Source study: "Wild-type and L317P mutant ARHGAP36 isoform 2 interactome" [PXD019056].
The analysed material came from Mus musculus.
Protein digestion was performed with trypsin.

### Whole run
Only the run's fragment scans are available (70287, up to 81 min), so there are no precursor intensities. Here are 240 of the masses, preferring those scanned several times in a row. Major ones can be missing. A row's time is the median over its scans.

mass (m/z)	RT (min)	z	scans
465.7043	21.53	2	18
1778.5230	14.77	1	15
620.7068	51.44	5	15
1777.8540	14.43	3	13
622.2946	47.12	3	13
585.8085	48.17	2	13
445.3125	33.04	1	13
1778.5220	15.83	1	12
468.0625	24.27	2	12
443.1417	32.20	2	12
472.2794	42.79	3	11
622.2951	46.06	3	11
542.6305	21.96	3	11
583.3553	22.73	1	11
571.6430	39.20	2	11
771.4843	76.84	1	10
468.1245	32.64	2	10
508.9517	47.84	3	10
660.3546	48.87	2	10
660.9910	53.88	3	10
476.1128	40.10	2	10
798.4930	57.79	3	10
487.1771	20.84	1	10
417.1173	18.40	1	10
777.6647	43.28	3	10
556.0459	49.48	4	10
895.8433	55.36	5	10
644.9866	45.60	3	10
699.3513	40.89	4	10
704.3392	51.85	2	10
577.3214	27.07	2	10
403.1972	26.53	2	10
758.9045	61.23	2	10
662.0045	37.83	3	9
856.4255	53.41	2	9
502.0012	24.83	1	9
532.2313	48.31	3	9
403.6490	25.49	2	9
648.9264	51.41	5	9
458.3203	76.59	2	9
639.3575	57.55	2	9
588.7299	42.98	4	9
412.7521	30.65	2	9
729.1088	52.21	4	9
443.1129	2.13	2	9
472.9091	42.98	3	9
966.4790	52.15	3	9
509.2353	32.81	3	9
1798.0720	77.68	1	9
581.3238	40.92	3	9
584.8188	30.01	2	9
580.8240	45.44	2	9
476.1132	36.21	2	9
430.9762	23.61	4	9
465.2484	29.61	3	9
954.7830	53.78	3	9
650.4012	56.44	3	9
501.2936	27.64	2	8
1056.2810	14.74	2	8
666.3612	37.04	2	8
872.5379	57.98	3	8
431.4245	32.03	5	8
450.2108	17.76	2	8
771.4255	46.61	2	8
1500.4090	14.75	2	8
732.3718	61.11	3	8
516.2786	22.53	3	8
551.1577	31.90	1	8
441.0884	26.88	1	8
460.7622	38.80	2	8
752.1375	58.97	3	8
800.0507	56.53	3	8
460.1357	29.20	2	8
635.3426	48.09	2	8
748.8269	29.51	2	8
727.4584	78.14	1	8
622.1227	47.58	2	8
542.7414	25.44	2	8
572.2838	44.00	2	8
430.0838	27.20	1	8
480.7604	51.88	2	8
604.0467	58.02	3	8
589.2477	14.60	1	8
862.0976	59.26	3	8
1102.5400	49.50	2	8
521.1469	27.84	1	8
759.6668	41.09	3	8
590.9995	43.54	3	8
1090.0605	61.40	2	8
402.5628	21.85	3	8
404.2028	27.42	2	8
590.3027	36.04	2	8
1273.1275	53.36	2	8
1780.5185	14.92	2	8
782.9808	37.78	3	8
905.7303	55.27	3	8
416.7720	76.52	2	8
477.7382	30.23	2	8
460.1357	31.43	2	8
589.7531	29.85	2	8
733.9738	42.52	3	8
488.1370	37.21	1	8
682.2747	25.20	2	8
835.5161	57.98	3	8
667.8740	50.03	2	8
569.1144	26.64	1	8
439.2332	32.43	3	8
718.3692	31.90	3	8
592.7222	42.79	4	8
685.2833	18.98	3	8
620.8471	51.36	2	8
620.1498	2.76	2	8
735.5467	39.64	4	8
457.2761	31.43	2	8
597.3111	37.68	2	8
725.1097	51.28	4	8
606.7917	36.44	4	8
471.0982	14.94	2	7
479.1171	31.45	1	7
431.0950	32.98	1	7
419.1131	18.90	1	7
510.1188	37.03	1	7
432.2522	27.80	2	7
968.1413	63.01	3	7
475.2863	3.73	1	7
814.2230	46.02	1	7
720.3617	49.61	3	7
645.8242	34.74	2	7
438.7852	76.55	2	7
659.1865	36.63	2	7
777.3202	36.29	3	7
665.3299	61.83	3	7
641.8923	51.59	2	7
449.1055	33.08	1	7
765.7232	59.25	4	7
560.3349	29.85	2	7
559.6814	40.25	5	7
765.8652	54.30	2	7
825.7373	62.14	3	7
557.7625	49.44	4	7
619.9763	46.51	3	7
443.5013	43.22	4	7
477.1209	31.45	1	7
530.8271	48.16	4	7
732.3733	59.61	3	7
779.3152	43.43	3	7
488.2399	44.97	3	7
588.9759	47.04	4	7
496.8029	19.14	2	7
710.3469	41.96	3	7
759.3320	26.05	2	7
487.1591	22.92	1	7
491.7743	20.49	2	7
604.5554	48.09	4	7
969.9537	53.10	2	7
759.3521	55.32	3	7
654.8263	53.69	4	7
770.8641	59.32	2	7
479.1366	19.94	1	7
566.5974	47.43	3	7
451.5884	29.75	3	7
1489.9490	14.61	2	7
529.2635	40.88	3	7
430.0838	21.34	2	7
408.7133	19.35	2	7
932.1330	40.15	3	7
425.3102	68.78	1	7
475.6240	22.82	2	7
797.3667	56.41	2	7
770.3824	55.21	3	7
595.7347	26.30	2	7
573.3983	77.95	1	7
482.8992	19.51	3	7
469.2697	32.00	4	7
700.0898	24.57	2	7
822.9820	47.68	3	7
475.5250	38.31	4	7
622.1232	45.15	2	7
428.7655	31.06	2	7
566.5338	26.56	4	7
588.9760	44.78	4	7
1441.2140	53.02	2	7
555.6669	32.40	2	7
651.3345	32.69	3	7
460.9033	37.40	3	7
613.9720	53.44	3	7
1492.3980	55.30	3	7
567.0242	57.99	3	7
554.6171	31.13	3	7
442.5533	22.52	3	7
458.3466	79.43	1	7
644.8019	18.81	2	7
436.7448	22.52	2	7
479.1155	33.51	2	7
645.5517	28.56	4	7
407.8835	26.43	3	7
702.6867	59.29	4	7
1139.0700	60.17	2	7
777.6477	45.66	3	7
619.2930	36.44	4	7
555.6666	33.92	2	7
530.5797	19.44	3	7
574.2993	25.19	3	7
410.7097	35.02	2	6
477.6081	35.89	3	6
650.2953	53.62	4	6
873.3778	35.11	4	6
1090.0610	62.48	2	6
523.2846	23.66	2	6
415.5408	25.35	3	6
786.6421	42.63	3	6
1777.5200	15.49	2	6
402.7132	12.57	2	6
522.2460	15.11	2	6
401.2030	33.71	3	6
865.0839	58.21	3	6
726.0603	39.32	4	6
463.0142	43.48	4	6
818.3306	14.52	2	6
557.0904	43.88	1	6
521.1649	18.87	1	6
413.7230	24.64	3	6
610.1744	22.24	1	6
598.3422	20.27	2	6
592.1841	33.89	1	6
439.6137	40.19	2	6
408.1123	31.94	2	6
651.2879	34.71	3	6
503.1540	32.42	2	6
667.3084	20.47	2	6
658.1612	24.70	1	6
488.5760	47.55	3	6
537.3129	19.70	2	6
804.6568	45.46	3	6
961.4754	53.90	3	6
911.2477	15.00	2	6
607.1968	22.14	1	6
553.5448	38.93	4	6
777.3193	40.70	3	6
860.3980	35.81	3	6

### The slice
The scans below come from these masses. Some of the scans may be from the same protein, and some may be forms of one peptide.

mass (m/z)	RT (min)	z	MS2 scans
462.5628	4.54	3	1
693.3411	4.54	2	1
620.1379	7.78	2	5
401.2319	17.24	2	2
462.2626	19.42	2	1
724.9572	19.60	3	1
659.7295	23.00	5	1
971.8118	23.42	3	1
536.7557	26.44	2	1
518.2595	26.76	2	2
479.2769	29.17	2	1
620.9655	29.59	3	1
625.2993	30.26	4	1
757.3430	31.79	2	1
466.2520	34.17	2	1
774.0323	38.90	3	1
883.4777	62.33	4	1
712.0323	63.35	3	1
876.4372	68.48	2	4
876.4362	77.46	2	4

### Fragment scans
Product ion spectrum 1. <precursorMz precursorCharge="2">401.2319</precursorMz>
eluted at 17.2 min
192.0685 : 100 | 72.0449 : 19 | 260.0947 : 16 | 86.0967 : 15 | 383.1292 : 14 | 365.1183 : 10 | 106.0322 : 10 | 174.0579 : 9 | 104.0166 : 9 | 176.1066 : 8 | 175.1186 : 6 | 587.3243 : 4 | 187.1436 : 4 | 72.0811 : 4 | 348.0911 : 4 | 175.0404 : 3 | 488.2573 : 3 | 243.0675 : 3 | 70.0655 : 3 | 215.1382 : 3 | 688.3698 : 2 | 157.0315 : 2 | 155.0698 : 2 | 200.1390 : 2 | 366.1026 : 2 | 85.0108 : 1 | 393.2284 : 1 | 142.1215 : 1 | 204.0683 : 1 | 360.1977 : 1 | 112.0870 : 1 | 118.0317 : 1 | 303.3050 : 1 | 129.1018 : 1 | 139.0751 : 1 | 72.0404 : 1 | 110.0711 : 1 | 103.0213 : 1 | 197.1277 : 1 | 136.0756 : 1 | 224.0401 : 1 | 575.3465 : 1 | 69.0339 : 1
Potential peptides:
* ITVQQGR	98%
Source protein: Pre-mRNA 3'-end-processing factor FIP1 (Fip1l1, Q9D824)
Peak assignments: 175.12 [y1 +R]; 360.20 [y3 +QG]; 488.26 [y4 +Q]; 587.32 [y5 +V]; 688.37 [y6 +T]; 215.14 [b2 +IT]; 197.13 [b2-H2O]; 187.14 [a2]; 72.08 [imm V]; 86.10 [imm L/I]; 112.09 [imm R-NH3]

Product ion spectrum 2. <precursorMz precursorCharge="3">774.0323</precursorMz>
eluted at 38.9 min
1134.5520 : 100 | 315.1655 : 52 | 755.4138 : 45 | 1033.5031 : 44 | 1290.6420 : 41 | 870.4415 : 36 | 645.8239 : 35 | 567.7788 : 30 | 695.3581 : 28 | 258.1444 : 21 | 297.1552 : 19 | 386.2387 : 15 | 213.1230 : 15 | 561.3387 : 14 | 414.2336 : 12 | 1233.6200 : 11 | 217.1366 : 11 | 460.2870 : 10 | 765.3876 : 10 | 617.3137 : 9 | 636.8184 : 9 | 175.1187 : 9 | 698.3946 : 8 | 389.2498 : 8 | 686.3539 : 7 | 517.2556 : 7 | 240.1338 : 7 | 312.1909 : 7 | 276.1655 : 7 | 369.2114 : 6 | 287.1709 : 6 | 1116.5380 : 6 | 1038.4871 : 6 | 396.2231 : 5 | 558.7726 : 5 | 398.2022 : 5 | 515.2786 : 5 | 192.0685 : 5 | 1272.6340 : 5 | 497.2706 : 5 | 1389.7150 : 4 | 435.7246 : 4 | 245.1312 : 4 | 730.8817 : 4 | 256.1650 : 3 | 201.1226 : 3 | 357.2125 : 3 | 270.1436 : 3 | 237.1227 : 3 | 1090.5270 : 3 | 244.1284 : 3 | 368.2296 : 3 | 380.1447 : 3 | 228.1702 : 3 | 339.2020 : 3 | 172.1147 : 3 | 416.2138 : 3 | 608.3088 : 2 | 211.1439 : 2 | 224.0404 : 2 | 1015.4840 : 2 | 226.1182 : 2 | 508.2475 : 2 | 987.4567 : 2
Potential peptides:
* MLADDAEAGAEDEKEVEELKK	60%
* other	40%
Source protein: Zinc finger CCCH domain-containing protein 4 (Zc3h4, Q6ZPZ3), if the peptide is right
Peak assignments: 1038.49 [y19²⁺]; 245.13 [b2 +ML]; 217.14 [a2]

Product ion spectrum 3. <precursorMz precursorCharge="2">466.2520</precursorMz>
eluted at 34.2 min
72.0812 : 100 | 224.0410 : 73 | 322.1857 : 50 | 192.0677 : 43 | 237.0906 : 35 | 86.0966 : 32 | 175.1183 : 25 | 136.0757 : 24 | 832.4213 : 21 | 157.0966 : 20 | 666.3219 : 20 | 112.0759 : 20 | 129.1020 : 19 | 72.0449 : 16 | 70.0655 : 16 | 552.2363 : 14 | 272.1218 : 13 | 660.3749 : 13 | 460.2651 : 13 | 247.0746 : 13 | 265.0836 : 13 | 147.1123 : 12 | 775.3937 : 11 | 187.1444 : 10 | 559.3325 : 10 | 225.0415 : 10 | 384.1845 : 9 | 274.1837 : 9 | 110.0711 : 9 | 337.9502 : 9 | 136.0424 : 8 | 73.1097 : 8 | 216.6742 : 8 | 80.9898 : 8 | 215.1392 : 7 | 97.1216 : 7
Potential peptides:
* VGDTVWVR	99%
Source protein: Gag-Pol polyprotein (gag-pro-pol, G4V4Z1)
Peak assignments: 175.12 [y1 +R]; 274.18 [y2 +V]; 460.27 [y3 +W]; 559.33 [y4 +V]; 660.37 [y5 +T]; 775.39 [y6 +D]; 832.42 [y7 +G]; 157.10 [b2 +VG]; 272.12 [b3 +D]; 322.19 [y5-NH3²⁺]; 129.10 [a2]; 72.08 [imm V]

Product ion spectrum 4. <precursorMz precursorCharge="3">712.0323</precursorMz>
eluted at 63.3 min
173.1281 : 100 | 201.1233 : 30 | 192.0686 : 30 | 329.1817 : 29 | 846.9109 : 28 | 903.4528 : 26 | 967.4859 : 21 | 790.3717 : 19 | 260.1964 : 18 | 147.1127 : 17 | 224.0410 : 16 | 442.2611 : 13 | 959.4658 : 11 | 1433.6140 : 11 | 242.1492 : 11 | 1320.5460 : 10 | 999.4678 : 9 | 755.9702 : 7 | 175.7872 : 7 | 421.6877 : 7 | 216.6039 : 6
Potential peptides:
* SLQLLMDRVDEMSQDIIK	90%
Source protein: Eukaryotic translation initiation factor 3 subunit H (Eif3h, Q91WK2)
Peak assignments: 147.11 [y1 +K]; 260.20 [y2 +I]; 790.37 [y13²⁺]; 846.91 [y14²⁺ +L]; 903.45 [y15²⁺ +L]; 967.49 [y16²⁺ +Q]; 201.12 [b2 +SL]; 329.18 [b3 +Q]; 442.26 [b4 +L]; 173.13 [a2]; 242.15 [internal LQ]

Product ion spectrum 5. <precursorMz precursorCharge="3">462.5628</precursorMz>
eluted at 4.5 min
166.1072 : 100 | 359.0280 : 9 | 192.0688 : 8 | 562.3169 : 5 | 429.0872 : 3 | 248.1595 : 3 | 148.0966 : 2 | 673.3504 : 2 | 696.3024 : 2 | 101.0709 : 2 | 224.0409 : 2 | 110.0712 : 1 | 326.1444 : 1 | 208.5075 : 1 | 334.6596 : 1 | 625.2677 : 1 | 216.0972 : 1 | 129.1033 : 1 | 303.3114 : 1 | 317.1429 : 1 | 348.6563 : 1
Potential peptides:
* SQHTGNAQVSQTK	90%
Source protein: ATP-dependent RNA helicase DDX1 (Ddx1, Q91VR5)
Peak assignments: 248.16 [y2 +TK]; 562.32 [y5 +VSQ]; 216.10 [b2 +SQ]; 625.27 [b6]; 696.30 [b7 +A]; 348.66 [b7²⁺]; 129.10 [y1-H2O]; 673.35 [y6-NH3]; 101.07 [imm Q]; 110.07 [imm H]

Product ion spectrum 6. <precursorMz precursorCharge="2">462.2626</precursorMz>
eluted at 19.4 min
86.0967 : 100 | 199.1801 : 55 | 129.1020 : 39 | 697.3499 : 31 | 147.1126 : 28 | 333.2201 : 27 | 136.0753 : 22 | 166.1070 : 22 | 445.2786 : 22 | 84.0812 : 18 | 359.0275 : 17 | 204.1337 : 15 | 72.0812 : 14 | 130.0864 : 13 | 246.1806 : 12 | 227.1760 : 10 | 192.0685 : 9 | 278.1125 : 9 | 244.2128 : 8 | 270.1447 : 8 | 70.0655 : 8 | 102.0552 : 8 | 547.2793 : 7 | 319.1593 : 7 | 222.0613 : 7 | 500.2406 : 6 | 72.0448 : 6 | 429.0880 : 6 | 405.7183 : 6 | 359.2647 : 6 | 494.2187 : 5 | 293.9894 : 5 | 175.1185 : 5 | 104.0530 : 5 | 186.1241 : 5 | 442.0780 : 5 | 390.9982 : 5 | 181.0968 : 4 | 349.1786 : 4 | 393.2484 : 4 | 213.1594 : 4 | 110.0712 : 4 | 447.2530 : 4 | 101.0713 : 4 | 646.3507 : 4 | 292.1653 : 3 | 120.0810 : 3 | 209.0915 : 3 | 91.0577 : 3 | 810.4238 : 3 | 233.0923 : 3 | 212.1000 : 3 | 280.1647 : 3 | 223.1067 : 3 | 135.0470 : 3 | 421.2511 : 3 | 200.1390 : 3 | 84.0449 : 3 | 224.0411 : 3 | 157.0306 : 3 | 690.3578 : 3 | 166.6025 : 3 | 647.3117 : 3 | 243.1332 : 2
Potential peptides:
* LLSYKDGK	99%
Source protein: Nucleolar protein 14 (Nop14, Q8R3N1)
Peak assignments: 147.11 [y1 +K]; 204.13 [y2 +G]; 319.16 [y3 +D]; 447.25 [y4 +K]; 697.35 [y6 +SY]; 349.18 [y6²⁺]; 810.42 [y7 +L]; 405.72 [y7²⁺]; 227.18 [b2 +LL]; 129.10 [y1-H2O]; 130.09 [y1-NH3]; 186.12 [y2-H2O]; 199.18 [a2]; 292.17 [internal YK]; 84.08 [imm K-NH3]; 86.10 [imm L/I]; 136.08 [imm Y]

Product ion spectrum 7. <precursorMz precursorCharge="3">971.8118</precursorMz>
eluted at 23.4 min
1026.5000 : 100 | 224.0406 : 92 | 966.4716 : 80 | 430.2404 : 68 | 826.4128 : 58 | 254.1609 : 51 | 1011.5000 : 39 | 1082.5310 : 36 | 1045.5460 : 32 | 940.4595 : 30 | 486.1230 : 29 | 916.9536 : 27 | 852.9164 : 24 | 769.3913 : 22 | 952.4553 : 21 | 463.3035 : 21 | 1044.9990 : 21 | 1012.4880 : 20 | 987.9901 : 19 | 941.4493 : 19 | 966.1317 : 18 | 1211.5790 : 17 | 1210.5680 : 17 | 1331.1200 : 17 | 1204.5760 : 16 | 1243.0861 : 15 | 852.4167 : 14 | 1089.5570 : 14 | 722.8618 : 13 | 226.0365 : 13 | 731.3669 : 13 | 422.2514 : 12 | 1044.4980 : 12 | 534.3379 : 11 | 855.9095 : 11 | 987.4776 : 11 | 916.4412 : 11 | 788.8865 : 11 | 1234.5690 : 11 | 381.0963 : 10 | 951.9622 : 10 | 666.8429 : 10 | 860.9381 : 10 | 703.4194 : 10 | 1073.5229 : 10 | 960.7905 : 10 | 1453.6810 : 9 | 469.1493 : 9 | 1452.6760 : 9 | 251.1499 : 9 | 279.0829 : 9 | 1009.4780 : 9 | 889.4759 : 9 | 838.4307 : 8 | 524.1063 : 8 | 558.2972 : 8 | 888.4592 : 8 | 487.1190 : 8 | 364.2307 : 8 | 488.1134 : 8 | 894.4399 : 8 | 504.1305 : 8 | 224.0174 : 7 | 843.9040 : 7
Potential peptides:
* PRPAPAIGEAEDKENQQAANGPNQPSAR	99%
Source protein: Y-box-binding protein 3 (Ybx3, Q9JKB3)
Peak assignments: 430.24 [y4]; 558.30 [y5 +Q]; 769.39 [y7 +PN]; 826.41 [y8 +G]; 940.46 [y9 +N]; 1011.50 [y10 +A]; 1082.53 [y11 +A]; 1210.57 [y12 +Q]; 1452.68 [y14 +NQ]; 254.16 [b2 +PR]; 422.25 [b4 +PA]; 703.42 [b7 +PAI]; 889.48 [b9 +GE]; 1089.56 [b11 +AE]; 1204.58 [b12 +D]; 666.84 [b13²⁺ +K]; 731.37 [b14²⁺ +E]; 852.42 [b16²⁺ +NQ]; 916.44 [b17²⁺ +Q]; 951.96 [b18²⁺ +A]; 987.48 [b19²⁺ +A]; 1044.50 [b20²⁺ +N]; 251.15 [b5-H2O²⁺]; 722.86 [b14-NH3²⁺]; 843.90 [b16-NH3²⁺]; 966.13 [parent-NH3³⁺]; 852.92 [b16²⁺+i]; 952.46 [b18²⁺+i]; 1045.00 [b20²⁺+i]; 1211.58 [y12+i]; 1453.68 [y14+i]

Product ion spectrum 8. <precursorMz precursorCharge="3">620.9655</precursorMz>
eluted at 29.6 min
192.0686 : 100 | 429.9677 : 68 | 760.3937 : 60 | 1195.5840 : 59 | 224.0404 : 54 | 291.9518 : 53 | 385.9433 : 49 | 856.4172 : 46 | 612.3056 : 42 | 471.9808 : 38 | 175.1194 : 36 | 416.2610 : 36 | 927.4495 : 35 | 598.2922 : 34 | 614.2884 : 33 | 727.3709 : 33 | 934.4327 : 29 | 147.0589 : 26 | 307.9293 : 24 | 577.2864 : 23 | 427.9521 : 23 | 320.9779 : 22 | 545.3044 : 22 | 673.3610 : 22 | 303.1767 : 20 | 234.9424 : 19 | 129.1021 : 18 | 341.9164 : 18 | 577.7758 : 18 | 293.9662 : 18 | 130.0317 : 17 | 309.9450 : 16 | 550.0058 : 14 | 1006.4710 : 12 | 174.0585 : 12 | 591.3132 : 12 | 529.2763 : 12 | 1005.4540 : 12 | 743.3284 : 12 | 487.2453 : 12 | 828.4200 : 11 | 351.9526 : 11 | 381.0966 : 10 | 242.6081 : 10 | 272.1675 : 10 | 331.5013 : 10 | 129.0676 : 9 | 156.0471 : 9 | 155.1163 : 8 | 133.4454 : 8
Potential peptides:
* AREQELEAC[+71.0371]SQELQR	99%
Source protein: Leucine zipper putative tumor suppressor 2 (Lzts2, Q91YU6)
Peak assignments: 175.12 [y1 +R]; 303.18 [y2 +Q]; 416.26 [y3 +L]; 545.30 [y4 +E]; 673.36 [y5 +Q]; 760.39 [y6 +S]; 934.43 [y7 +C[+71.0371]]; 614.29 [b5]; 727.37 [b6 +L]; 856.42 [b7 +E]; 927.45 [b8 +A]; 828.42 [a7]

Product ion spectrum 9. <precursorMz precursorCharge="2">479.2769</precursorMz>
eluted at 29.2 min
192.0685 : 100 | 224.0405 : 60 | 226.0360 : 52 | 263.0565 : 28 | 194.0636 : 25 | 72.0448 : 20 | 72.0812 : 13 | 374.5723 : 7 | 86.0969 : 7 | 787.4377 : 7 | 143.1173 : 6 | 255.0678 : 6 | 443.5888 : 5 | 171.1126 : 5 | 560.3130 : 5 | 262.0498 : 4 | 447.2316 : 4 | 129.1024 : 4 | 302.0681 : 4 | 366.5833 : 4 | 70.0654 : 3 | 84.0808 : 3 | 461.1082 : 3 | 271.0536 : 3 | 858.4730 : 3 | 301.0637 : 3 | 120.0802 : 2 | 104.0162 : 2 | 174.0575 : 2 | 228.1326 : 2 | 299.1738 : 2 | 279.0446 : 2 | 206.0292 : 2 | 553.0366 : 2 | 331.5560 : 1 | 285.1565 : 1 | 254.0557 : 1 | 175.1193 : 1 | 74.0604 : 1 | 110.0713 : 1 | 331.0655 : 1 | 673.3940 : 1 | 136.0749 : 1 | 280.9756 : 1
Potential peptides:
* VAGGLLGSGAR	90%
Source protein: Leucine zipper putative tumor suppressor 2 (Lzts2, Q91YU6)
Peak assignments: 175.12 [y1 +R]; 447.23 [y5]; 560.31 [y6 +L]; 673.39 [y7 +L]; 787.44 [y9 +GG]; 858.47 [y10 +A]; 171.11 [b2 +VA]; 228.13 [b3 +G]; 285.16 [b4 +G]; 143.12 [a2]; 72.08 [imm V]; 86.10 [imm L/I]

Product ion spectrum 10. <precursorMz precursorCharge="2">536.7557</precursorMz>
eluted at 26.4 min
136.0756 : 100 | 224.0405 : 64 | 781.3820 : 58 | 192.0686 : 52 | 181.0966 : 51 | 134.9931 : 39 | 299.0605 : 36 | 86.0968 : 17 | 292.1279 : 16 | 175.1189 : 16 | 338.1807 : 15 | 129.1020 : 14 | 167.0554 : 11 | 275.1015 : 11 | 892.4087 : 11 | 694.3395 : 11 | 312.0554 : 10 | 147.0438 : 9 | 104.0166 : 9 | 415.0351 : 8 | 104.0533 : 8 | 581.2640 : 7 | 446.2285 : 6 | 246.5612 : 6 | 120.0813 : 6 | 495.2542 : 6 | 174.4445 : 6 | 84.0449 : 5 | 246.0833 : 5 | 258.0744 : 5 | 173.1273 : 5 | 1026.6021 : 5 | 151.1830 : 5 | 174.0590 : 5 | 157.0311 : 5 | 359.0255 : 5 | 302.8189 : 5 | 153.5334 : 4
Potential peptides:
* YQSLNEYR	99%
Source protein: Prostaglandin G/H synthase 2 (Ptgs2, Q05769)
Peak assignments: 175.12 [y1 +R]; 338.18 [y2 +Y]; 581.26 [y4 +NE]; 694.34 [y5 +L]; 781.38 [y6 +S]; 292.13 [b2 +YQ]; 892.41 [y7-NH3]; 275.10 [b2-NH3]; 84.04 [imm E-H2O]; 86.10 [imm L/I]; 136.08 [imm Y]

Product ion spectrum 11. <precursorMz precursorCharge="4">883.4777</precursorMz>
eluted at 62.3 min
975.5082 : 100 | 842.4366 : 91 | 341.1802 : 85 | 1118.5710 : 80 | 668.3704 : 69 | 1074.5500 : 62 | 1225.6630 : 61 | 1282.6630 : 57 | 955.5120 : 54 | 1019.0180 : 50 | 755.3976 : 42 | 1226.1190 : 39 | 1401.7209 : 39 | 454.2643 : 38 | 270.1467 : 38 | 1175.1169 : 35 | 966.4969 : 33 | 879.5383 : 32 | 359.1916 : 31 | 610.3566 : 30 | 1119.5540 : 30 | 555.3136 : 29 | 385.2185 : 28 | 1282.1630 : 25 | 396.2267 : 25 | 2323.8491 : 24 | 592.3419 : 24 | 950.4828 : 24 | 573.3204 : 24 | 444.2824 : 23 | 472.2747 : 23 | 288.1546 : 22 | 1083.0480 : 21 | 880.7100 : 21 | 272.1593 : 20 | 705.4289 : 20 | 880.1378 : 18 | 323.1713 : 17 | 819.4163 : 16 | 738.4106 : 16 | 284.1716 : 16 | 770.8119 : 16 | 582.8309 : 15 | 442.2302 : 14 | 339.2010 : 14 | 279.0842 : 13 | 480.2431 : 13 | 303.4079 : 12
Potential peptides:
* SLSALTGPQLLTLAQSPAGSHVFDAILSSPSVTHK	99%
Source protein: Nucleolar protein 9 (Nop9, Q8BMC4)
Peak assignments: 284.17 [y2 +HK]; 385.22 [y3 +T]; 668.37 [y6 +PSV]; 755.40 [y7 +S]; 842.44 [y8 +S]; 955.51 [y9 +L]; 1401.72 [y13]; 975.51 [y19²⁺]; 1019.02 [y20²⁺ +S]; 1083.05 [y21²⁺ +Q]; 1118.57 [y22²⁺ +A]; 1175.12 [y23²⁺ +L]; 1282.16 [y25²⁺ +LT]; 288.15 [b3 +SLS]; 359.19 [b4 +A]; 472.27 [b5 +L]; 573.32 [b6 +T]; 966.50 [y19-H2O²⁺]; 1074.55 [y21-NH3²⁺]; 270.15 [b3-H2O]; 341.18 [b4-H2O]; 454.26 [b5-H2O]; 555.31 [b6-H2O]; 444.28 [a5]; 272.16 [internal LSA]; 339.20 [internal PQL]; 1282.66 [y25²⁺+i]

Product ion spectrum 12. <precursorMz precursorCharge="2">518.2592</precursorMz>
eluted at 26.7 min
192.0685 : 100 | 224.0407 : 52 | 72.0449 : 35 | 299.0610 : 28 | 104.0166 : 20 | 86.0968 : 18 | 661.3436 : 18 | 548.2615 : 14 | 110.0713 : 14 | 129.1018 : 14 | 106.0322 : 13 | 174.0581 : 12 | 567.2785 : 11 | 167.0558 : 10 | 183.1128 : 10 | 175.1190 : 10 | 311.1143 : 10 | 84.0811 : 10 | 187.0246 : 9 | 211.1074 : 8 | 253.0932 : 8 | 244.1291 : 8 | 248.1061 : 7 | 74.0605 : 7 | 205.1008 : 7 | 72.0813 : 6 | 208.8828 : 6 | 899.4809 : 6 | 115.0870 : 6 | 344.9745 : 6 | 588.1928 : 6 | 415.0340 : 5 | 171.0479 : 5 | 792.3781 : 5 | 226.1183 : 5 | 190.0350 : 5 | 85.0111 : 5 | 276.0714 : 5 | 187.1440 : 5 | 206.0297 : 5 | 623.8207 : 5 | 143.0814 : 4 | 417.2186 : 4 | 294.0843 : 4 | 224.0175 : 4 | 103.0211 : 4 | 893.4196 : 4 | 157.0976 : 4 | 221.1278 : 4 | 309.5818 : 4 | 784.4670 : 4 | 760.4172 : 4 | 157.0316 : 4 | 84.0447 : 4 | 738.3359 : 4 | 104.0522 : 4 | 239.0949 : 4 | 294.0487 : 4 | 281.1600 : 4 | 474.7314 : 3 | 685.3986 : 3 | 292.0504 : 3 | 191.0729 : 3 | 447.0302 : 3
Potential peptides:
* AATMLMQNR	99%
Source protein: Ras and Rab interactor 1 (Rin1, Q921Q7)
Peak assignments: 175.12 [y1 +R]; 417.22 [y3 +QN]; 548.26 [y4 +M]; 661.34 [y5 +L]; 792.38 [y6 +M]; 143.08 [b2 +AA]; 244.13 [b3 +T]; 226.12 [b3-H2O]; 115.09 [a2]; 74.06 [imm T]; 84.04 [imm Q-NH3]; 86.10 [imm L/I]; 104.05 [imm M]

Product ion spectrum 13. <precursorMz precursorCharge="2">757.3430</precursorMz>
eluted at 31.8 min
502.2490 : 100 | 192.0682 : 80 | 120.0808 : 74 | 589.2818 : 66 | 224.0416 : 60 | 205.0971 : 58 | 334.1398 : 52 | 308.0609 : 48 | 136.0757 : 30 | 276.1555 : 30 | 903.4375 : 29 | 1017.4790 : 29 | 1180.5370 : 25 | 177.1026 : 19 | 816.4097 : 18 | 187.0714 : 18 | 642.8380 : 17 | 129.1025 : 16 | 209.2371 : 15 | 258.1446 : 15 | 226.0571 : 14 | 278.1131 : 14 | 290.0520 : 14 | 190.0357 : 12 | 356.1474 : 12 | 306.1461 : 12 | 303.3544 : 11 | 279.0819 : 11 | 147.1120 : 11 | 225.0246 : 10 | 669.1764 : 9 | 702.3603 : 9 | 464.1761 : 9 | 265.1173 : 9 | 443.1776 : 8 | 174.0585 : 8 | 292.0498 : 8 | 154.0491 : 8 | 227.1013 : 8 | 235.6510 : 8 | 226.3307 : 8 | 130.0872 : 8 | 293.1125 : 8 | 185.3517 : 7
Potential peptides:
* FGEYNSNISPEEK	99%
Source protein: Nucleolar protein 14 (Nop14, Q8R3N1)
Peak assignments: 147.11 [y1 +K]; 276.16 [y2 +E]; 502.25 [y4 +PE]; 589.28 [y5 +S]; 702.36 [y6 +I]; 816.41 [y7 +N]; 903.44 [y8 +S]; 1017.48 [y9 +N]; 1180.54 [y10 +Y]; 205.10 [b2 +FG]; 334.14 [b3 +E]; 129.10 [y1-H2O]; 130.09 [y1-NH3]; 258.14 [y2-H2O]; 177.10 [a2]; 306.15 [a3]; 187.07 [internal GE]; 227.10 [internal PE]; 265.12 [internal EY-CO]; 278.11 [internal YN]; 293.11 [internal EY]; 443.18 [internal SPEE]; 464.18 [internal GEYN]; 120.08 [imm F]; 136.08 [imm Y]

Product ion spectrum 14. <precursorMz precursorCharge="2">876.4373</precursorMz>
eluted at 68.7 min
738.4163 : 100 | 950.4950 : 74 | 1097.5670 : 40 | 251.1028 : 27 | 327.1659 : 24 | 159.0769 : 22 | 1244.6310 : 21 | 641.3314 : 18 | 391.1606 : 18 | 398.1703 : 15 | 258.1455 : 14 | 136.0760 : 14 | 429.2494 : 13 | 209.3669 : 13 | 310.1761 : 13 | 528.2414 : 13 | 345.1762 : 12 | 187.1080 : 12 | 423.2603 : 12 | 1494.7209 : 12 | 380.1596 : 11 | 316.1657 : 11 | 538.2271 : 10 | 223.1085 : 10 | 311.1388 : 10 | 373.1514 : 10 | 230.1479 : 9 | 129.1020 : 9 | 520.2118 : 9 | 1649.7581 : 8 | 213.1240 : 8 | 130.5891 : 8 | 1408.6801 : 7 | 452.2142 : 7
Potential peptides: unknown

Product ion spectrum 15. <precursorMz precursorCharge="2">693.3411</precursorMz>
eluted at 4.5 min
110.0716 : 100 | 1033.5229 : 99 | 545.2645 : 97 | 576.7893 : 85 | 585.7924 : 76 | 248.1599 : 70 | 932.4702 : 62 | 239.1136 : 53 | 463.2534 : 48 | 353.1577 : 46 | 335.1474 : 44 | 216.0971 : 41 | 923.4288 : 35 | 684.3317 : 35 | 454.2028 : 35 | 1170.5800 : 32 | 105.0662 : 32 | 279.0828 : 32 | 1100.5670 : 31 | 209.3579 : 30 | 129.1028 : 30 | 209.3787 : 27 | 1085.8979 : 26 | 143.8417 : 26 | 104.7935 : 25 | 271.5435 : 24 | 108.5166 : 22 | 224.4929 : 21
Potential peptides:
* SQHTGNAQVSQTK	90%
Source protein: ATP-dependent RNA helicase DDX1 (Ddx1, Q91VR5)
Peak assignments: 248.16 [y2 +TK]; 463.25 [y4 +SQ]; 932.47 [y9]; 1033.52 [y10 +T]; 1170.58 [y11 +H]; 585.79 [y11²⁺]; 216.10 [b2 +SQ]; 353.16 [b3 +H]; 454.20 [b4 +T]; 923.43 [b9]; 129.10 [y1-H2O]; 576.79 [y11-H2O²⁺]; 335.15 [b3-H2O]; 684.33 [parent-H2O²⁺]; 239.11 [internal HT]; 110.07 [imm H]

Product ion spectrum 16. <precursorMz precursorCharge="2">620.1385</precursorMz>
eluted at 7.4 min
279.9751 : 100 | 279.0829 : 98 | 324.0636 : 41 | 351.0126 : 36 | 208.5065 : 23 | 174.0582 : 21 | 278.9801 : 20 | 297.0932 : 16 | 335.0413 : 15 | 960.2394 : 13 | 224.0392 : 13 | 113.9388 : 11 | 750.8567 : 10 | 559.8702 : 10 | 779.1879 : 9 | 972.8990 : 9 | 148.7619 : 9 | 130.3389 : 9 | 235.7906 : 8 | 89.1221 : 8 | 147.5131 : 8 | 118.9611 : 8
Potential peptides: unknown

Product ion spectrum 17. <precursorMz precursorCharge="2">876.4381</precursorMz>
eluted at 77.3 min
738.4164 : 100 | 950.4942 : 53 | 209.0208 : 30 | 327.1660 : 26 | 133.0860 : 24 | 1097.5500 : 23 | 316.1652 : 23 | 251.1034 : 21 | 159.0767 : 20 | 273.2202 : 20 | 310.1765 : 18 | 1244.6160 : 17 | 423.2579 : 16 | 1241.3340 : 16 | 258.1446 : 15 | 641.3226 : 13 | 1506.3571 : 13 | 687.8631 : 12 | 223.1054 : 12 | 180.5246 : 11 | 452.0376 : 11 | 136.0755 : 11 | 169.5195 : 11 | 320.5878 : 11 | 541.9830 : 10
Potential peptides: no peptide assigned

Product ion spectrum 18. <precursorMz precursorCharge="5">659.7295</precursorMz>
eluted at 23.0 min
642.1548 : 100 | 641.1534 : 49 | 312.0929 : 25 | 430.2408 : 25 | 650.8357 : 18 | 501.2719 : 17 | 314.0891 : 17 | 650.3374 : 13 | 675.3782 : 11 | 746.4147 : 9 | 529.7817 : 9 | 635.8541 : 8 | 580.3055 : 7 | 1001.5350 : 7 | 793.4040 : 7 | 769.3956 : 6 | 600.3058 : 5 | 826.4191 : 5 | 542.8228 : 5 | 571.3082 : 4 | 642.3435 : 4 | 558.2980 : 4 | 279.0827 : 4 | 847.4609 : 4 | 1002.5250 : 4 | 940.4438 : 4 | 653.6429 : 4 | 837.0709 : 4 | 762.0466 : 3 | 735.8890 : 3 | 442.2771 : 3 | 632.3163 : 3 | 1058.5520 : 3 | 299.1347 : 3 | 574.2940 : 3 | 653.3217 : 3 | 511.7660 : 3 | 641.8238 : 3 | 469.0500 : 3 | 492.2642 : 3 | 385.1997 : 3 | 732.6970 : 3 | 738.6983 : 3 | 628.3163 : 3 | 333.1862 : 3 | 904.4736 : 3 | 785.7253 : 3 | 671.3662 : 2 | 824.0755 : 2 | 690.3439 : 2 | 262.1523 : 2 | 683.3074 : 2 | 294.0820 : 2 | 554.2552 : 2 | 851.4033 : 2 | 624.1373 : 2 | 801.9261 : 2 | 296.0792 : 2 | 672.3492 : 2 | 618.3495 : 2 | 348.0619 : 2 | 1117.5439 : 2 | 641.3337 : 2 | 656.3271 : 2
Relative to scan 7, this peptide measures about 381.20 Da heavier. Shared peaks include that scan's y4, y5, y7, y8 and y9.
Potential peptides:
* GPARPRPAPAIGEAEDKENQQAANGPNQPSAR	90%
Source protein: Y-box-binding protein 3 (Ybx3, Q9JKB3)
Peak assignments: 333.19 [y3 +SAR]; 430.24 [y4 +P]; 558.30 [y5 +Q]; 672.35 [y6 +N]; 769.40 [y7 +P]; 385.20 [y7²⁺]; 826.42 [y8 +G]; 940.44 [y9 +N]; 542.82 [b11²⁺]; 635.85 [b13²⁺ +GE]; 671.37 [b14²⁺ +A]; 735.89 [b15²⁺ +E]; 793.40 [b16²⁺ +D]; 762.05 [b22³⁺]; 785.73 [b23³⁺ +A]; 618.35 [b6-NH3]; 656.33 [parent-NH3⁵⁺]

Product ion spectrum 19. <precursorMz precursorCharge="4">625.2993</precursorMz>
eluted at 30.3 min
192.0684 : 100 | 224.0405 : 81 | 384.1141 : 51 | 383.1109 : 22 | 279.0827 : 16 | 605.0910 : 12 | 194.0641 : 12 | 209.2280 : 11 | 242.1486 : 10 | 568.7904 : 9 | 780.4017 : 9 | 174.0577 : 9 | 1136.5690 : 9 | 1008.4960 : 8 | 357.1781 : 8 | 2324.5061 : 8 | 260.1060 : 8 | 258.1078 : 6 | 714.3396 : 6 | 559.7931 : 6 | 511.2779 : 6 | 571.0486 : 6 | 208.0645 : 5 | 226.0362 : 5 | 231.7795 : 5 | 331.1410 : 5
Potential peptides:
* MQAGEIGEM[+15.9949]KDGVPEGTQLQAHR	60%
* other	40%
Source protein: Y-box-binding protein 3 (Ybx3, Q9JKB3), if the peptide is right
Peak assignments: 511.28 [y4]; 1136.57 [y10]; 568.79 [y10²⁺]; 260.11 [b2 +MQ]; 331.14 [b3 +A]; 559.79 [y10-H2O²⁺]

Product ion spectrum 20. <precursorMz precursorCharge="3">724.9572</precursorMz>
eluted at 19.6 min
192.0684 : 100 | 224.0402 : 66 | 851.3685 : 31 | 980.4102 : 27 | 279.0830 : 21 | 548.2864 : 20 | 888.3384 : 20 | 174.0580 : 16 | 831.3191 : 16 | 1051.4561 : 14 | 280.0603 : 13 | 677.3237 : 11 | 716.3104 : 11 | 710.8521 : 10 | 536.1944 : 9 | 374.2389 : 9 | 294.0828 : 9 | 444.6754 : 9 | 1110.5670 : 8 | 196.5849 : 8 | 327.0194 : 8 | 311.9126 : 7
Potential peptides:
* GSDRDGGADGM[+15.9949]SAEC[+71.0371]EC[+71.0371]NIK	90%
Source protein: Desmoglein-1 (DSG1, Q02413, Homo sapiens), a common contaminant
Peak assignments: 374.24 [y3 +NIK]; 548.29 [y4 +C[+71.0371]]; 677.32 [y5 +E]; 851.37 [y6 +C[+71.0371]]; 980.41 [y7 +E]; 1051.46 [y8 +A]; 831.32 [b9]; 888.34 [b10 +G]; 444.68 [b10²⁺]

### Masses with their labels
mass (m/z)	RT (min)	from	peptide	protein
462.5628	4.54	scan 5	SQHTGNAQVSQTK	Ddx1
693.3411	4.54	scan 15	SQHTGNAQVSQTK	Ddx1
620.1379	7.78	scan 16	unknown	-
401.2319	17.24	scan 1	ITVQQGR	Fip1l1
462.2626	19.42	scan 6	LLSYKDGK	Nop14
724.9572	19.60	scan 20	GSDRDGGADGM[+15.9949]SAEC[+71.0371]EC[+71.0371]NIK	DSG1 of Homo sapiens, a contaminant
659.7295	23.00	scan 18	GPARPRPAPAIGEAEDKENQQAANGPNQPSAR	Ybx3
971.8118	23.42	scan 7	PRPAPAIGEAEDKENQQAANGPNQPSAR	Ybx3
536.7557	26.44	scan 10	YQSLNEYR	Ptgs2
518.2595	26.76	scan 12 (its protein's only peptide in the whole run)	AATMLMQNR	Rin1 (rests on one peptide)
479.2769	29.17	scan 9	VAGGLLGSGAR	Lzts2
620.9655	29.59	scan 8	AREQELEAC[+71.0371]SQELQR	Lzts2
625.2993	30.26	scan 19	MQAGEIGEM[+15.9949]KDGVPEGTQLQAHR (uncertain)	Ybx3, if the peptide is right
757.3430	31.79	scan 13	FGEYNSNISPEEK	Nop14
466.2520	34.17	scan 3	VGDTVWVR	gag-pro-pol
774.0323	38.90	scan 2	MLADDAEAGAEDEKEVEELKK (uncertain)	Zc3h4, if the peptide is right
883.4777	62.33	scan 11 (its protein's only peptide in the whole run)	SLSALTGPQLLTLAQSPAGSHVFDAILSSPSVTHK	Nop9 (rests on one peptide)
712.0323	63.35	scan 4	SLQLLMDRVDEMSQDIIK	Eif3h
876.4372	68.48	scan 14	unknown	-
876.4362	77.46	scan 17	unknown	-

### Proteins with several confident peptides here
- Scans 6 and 13: 2 peptides of Nucleolar protein 14 (Nop14, Q8R3N1). These scans cover residues 88-100 and 328-335 of its 860 residues.
- Scans 7 and 18: 2 peptides of Y-box-binding protein 3 (Ybx3, Q9JKB3). These scans cover residues 284-315 of its 361 residues. Scan 19 may belong here too.
- Scans 8 and 9: 2 peptides of Leucine zipper putative tumor suppressor 2 (Lzts2, Q91YU6). These scans cover residues 289-299 and 503-517 of its 671 residues.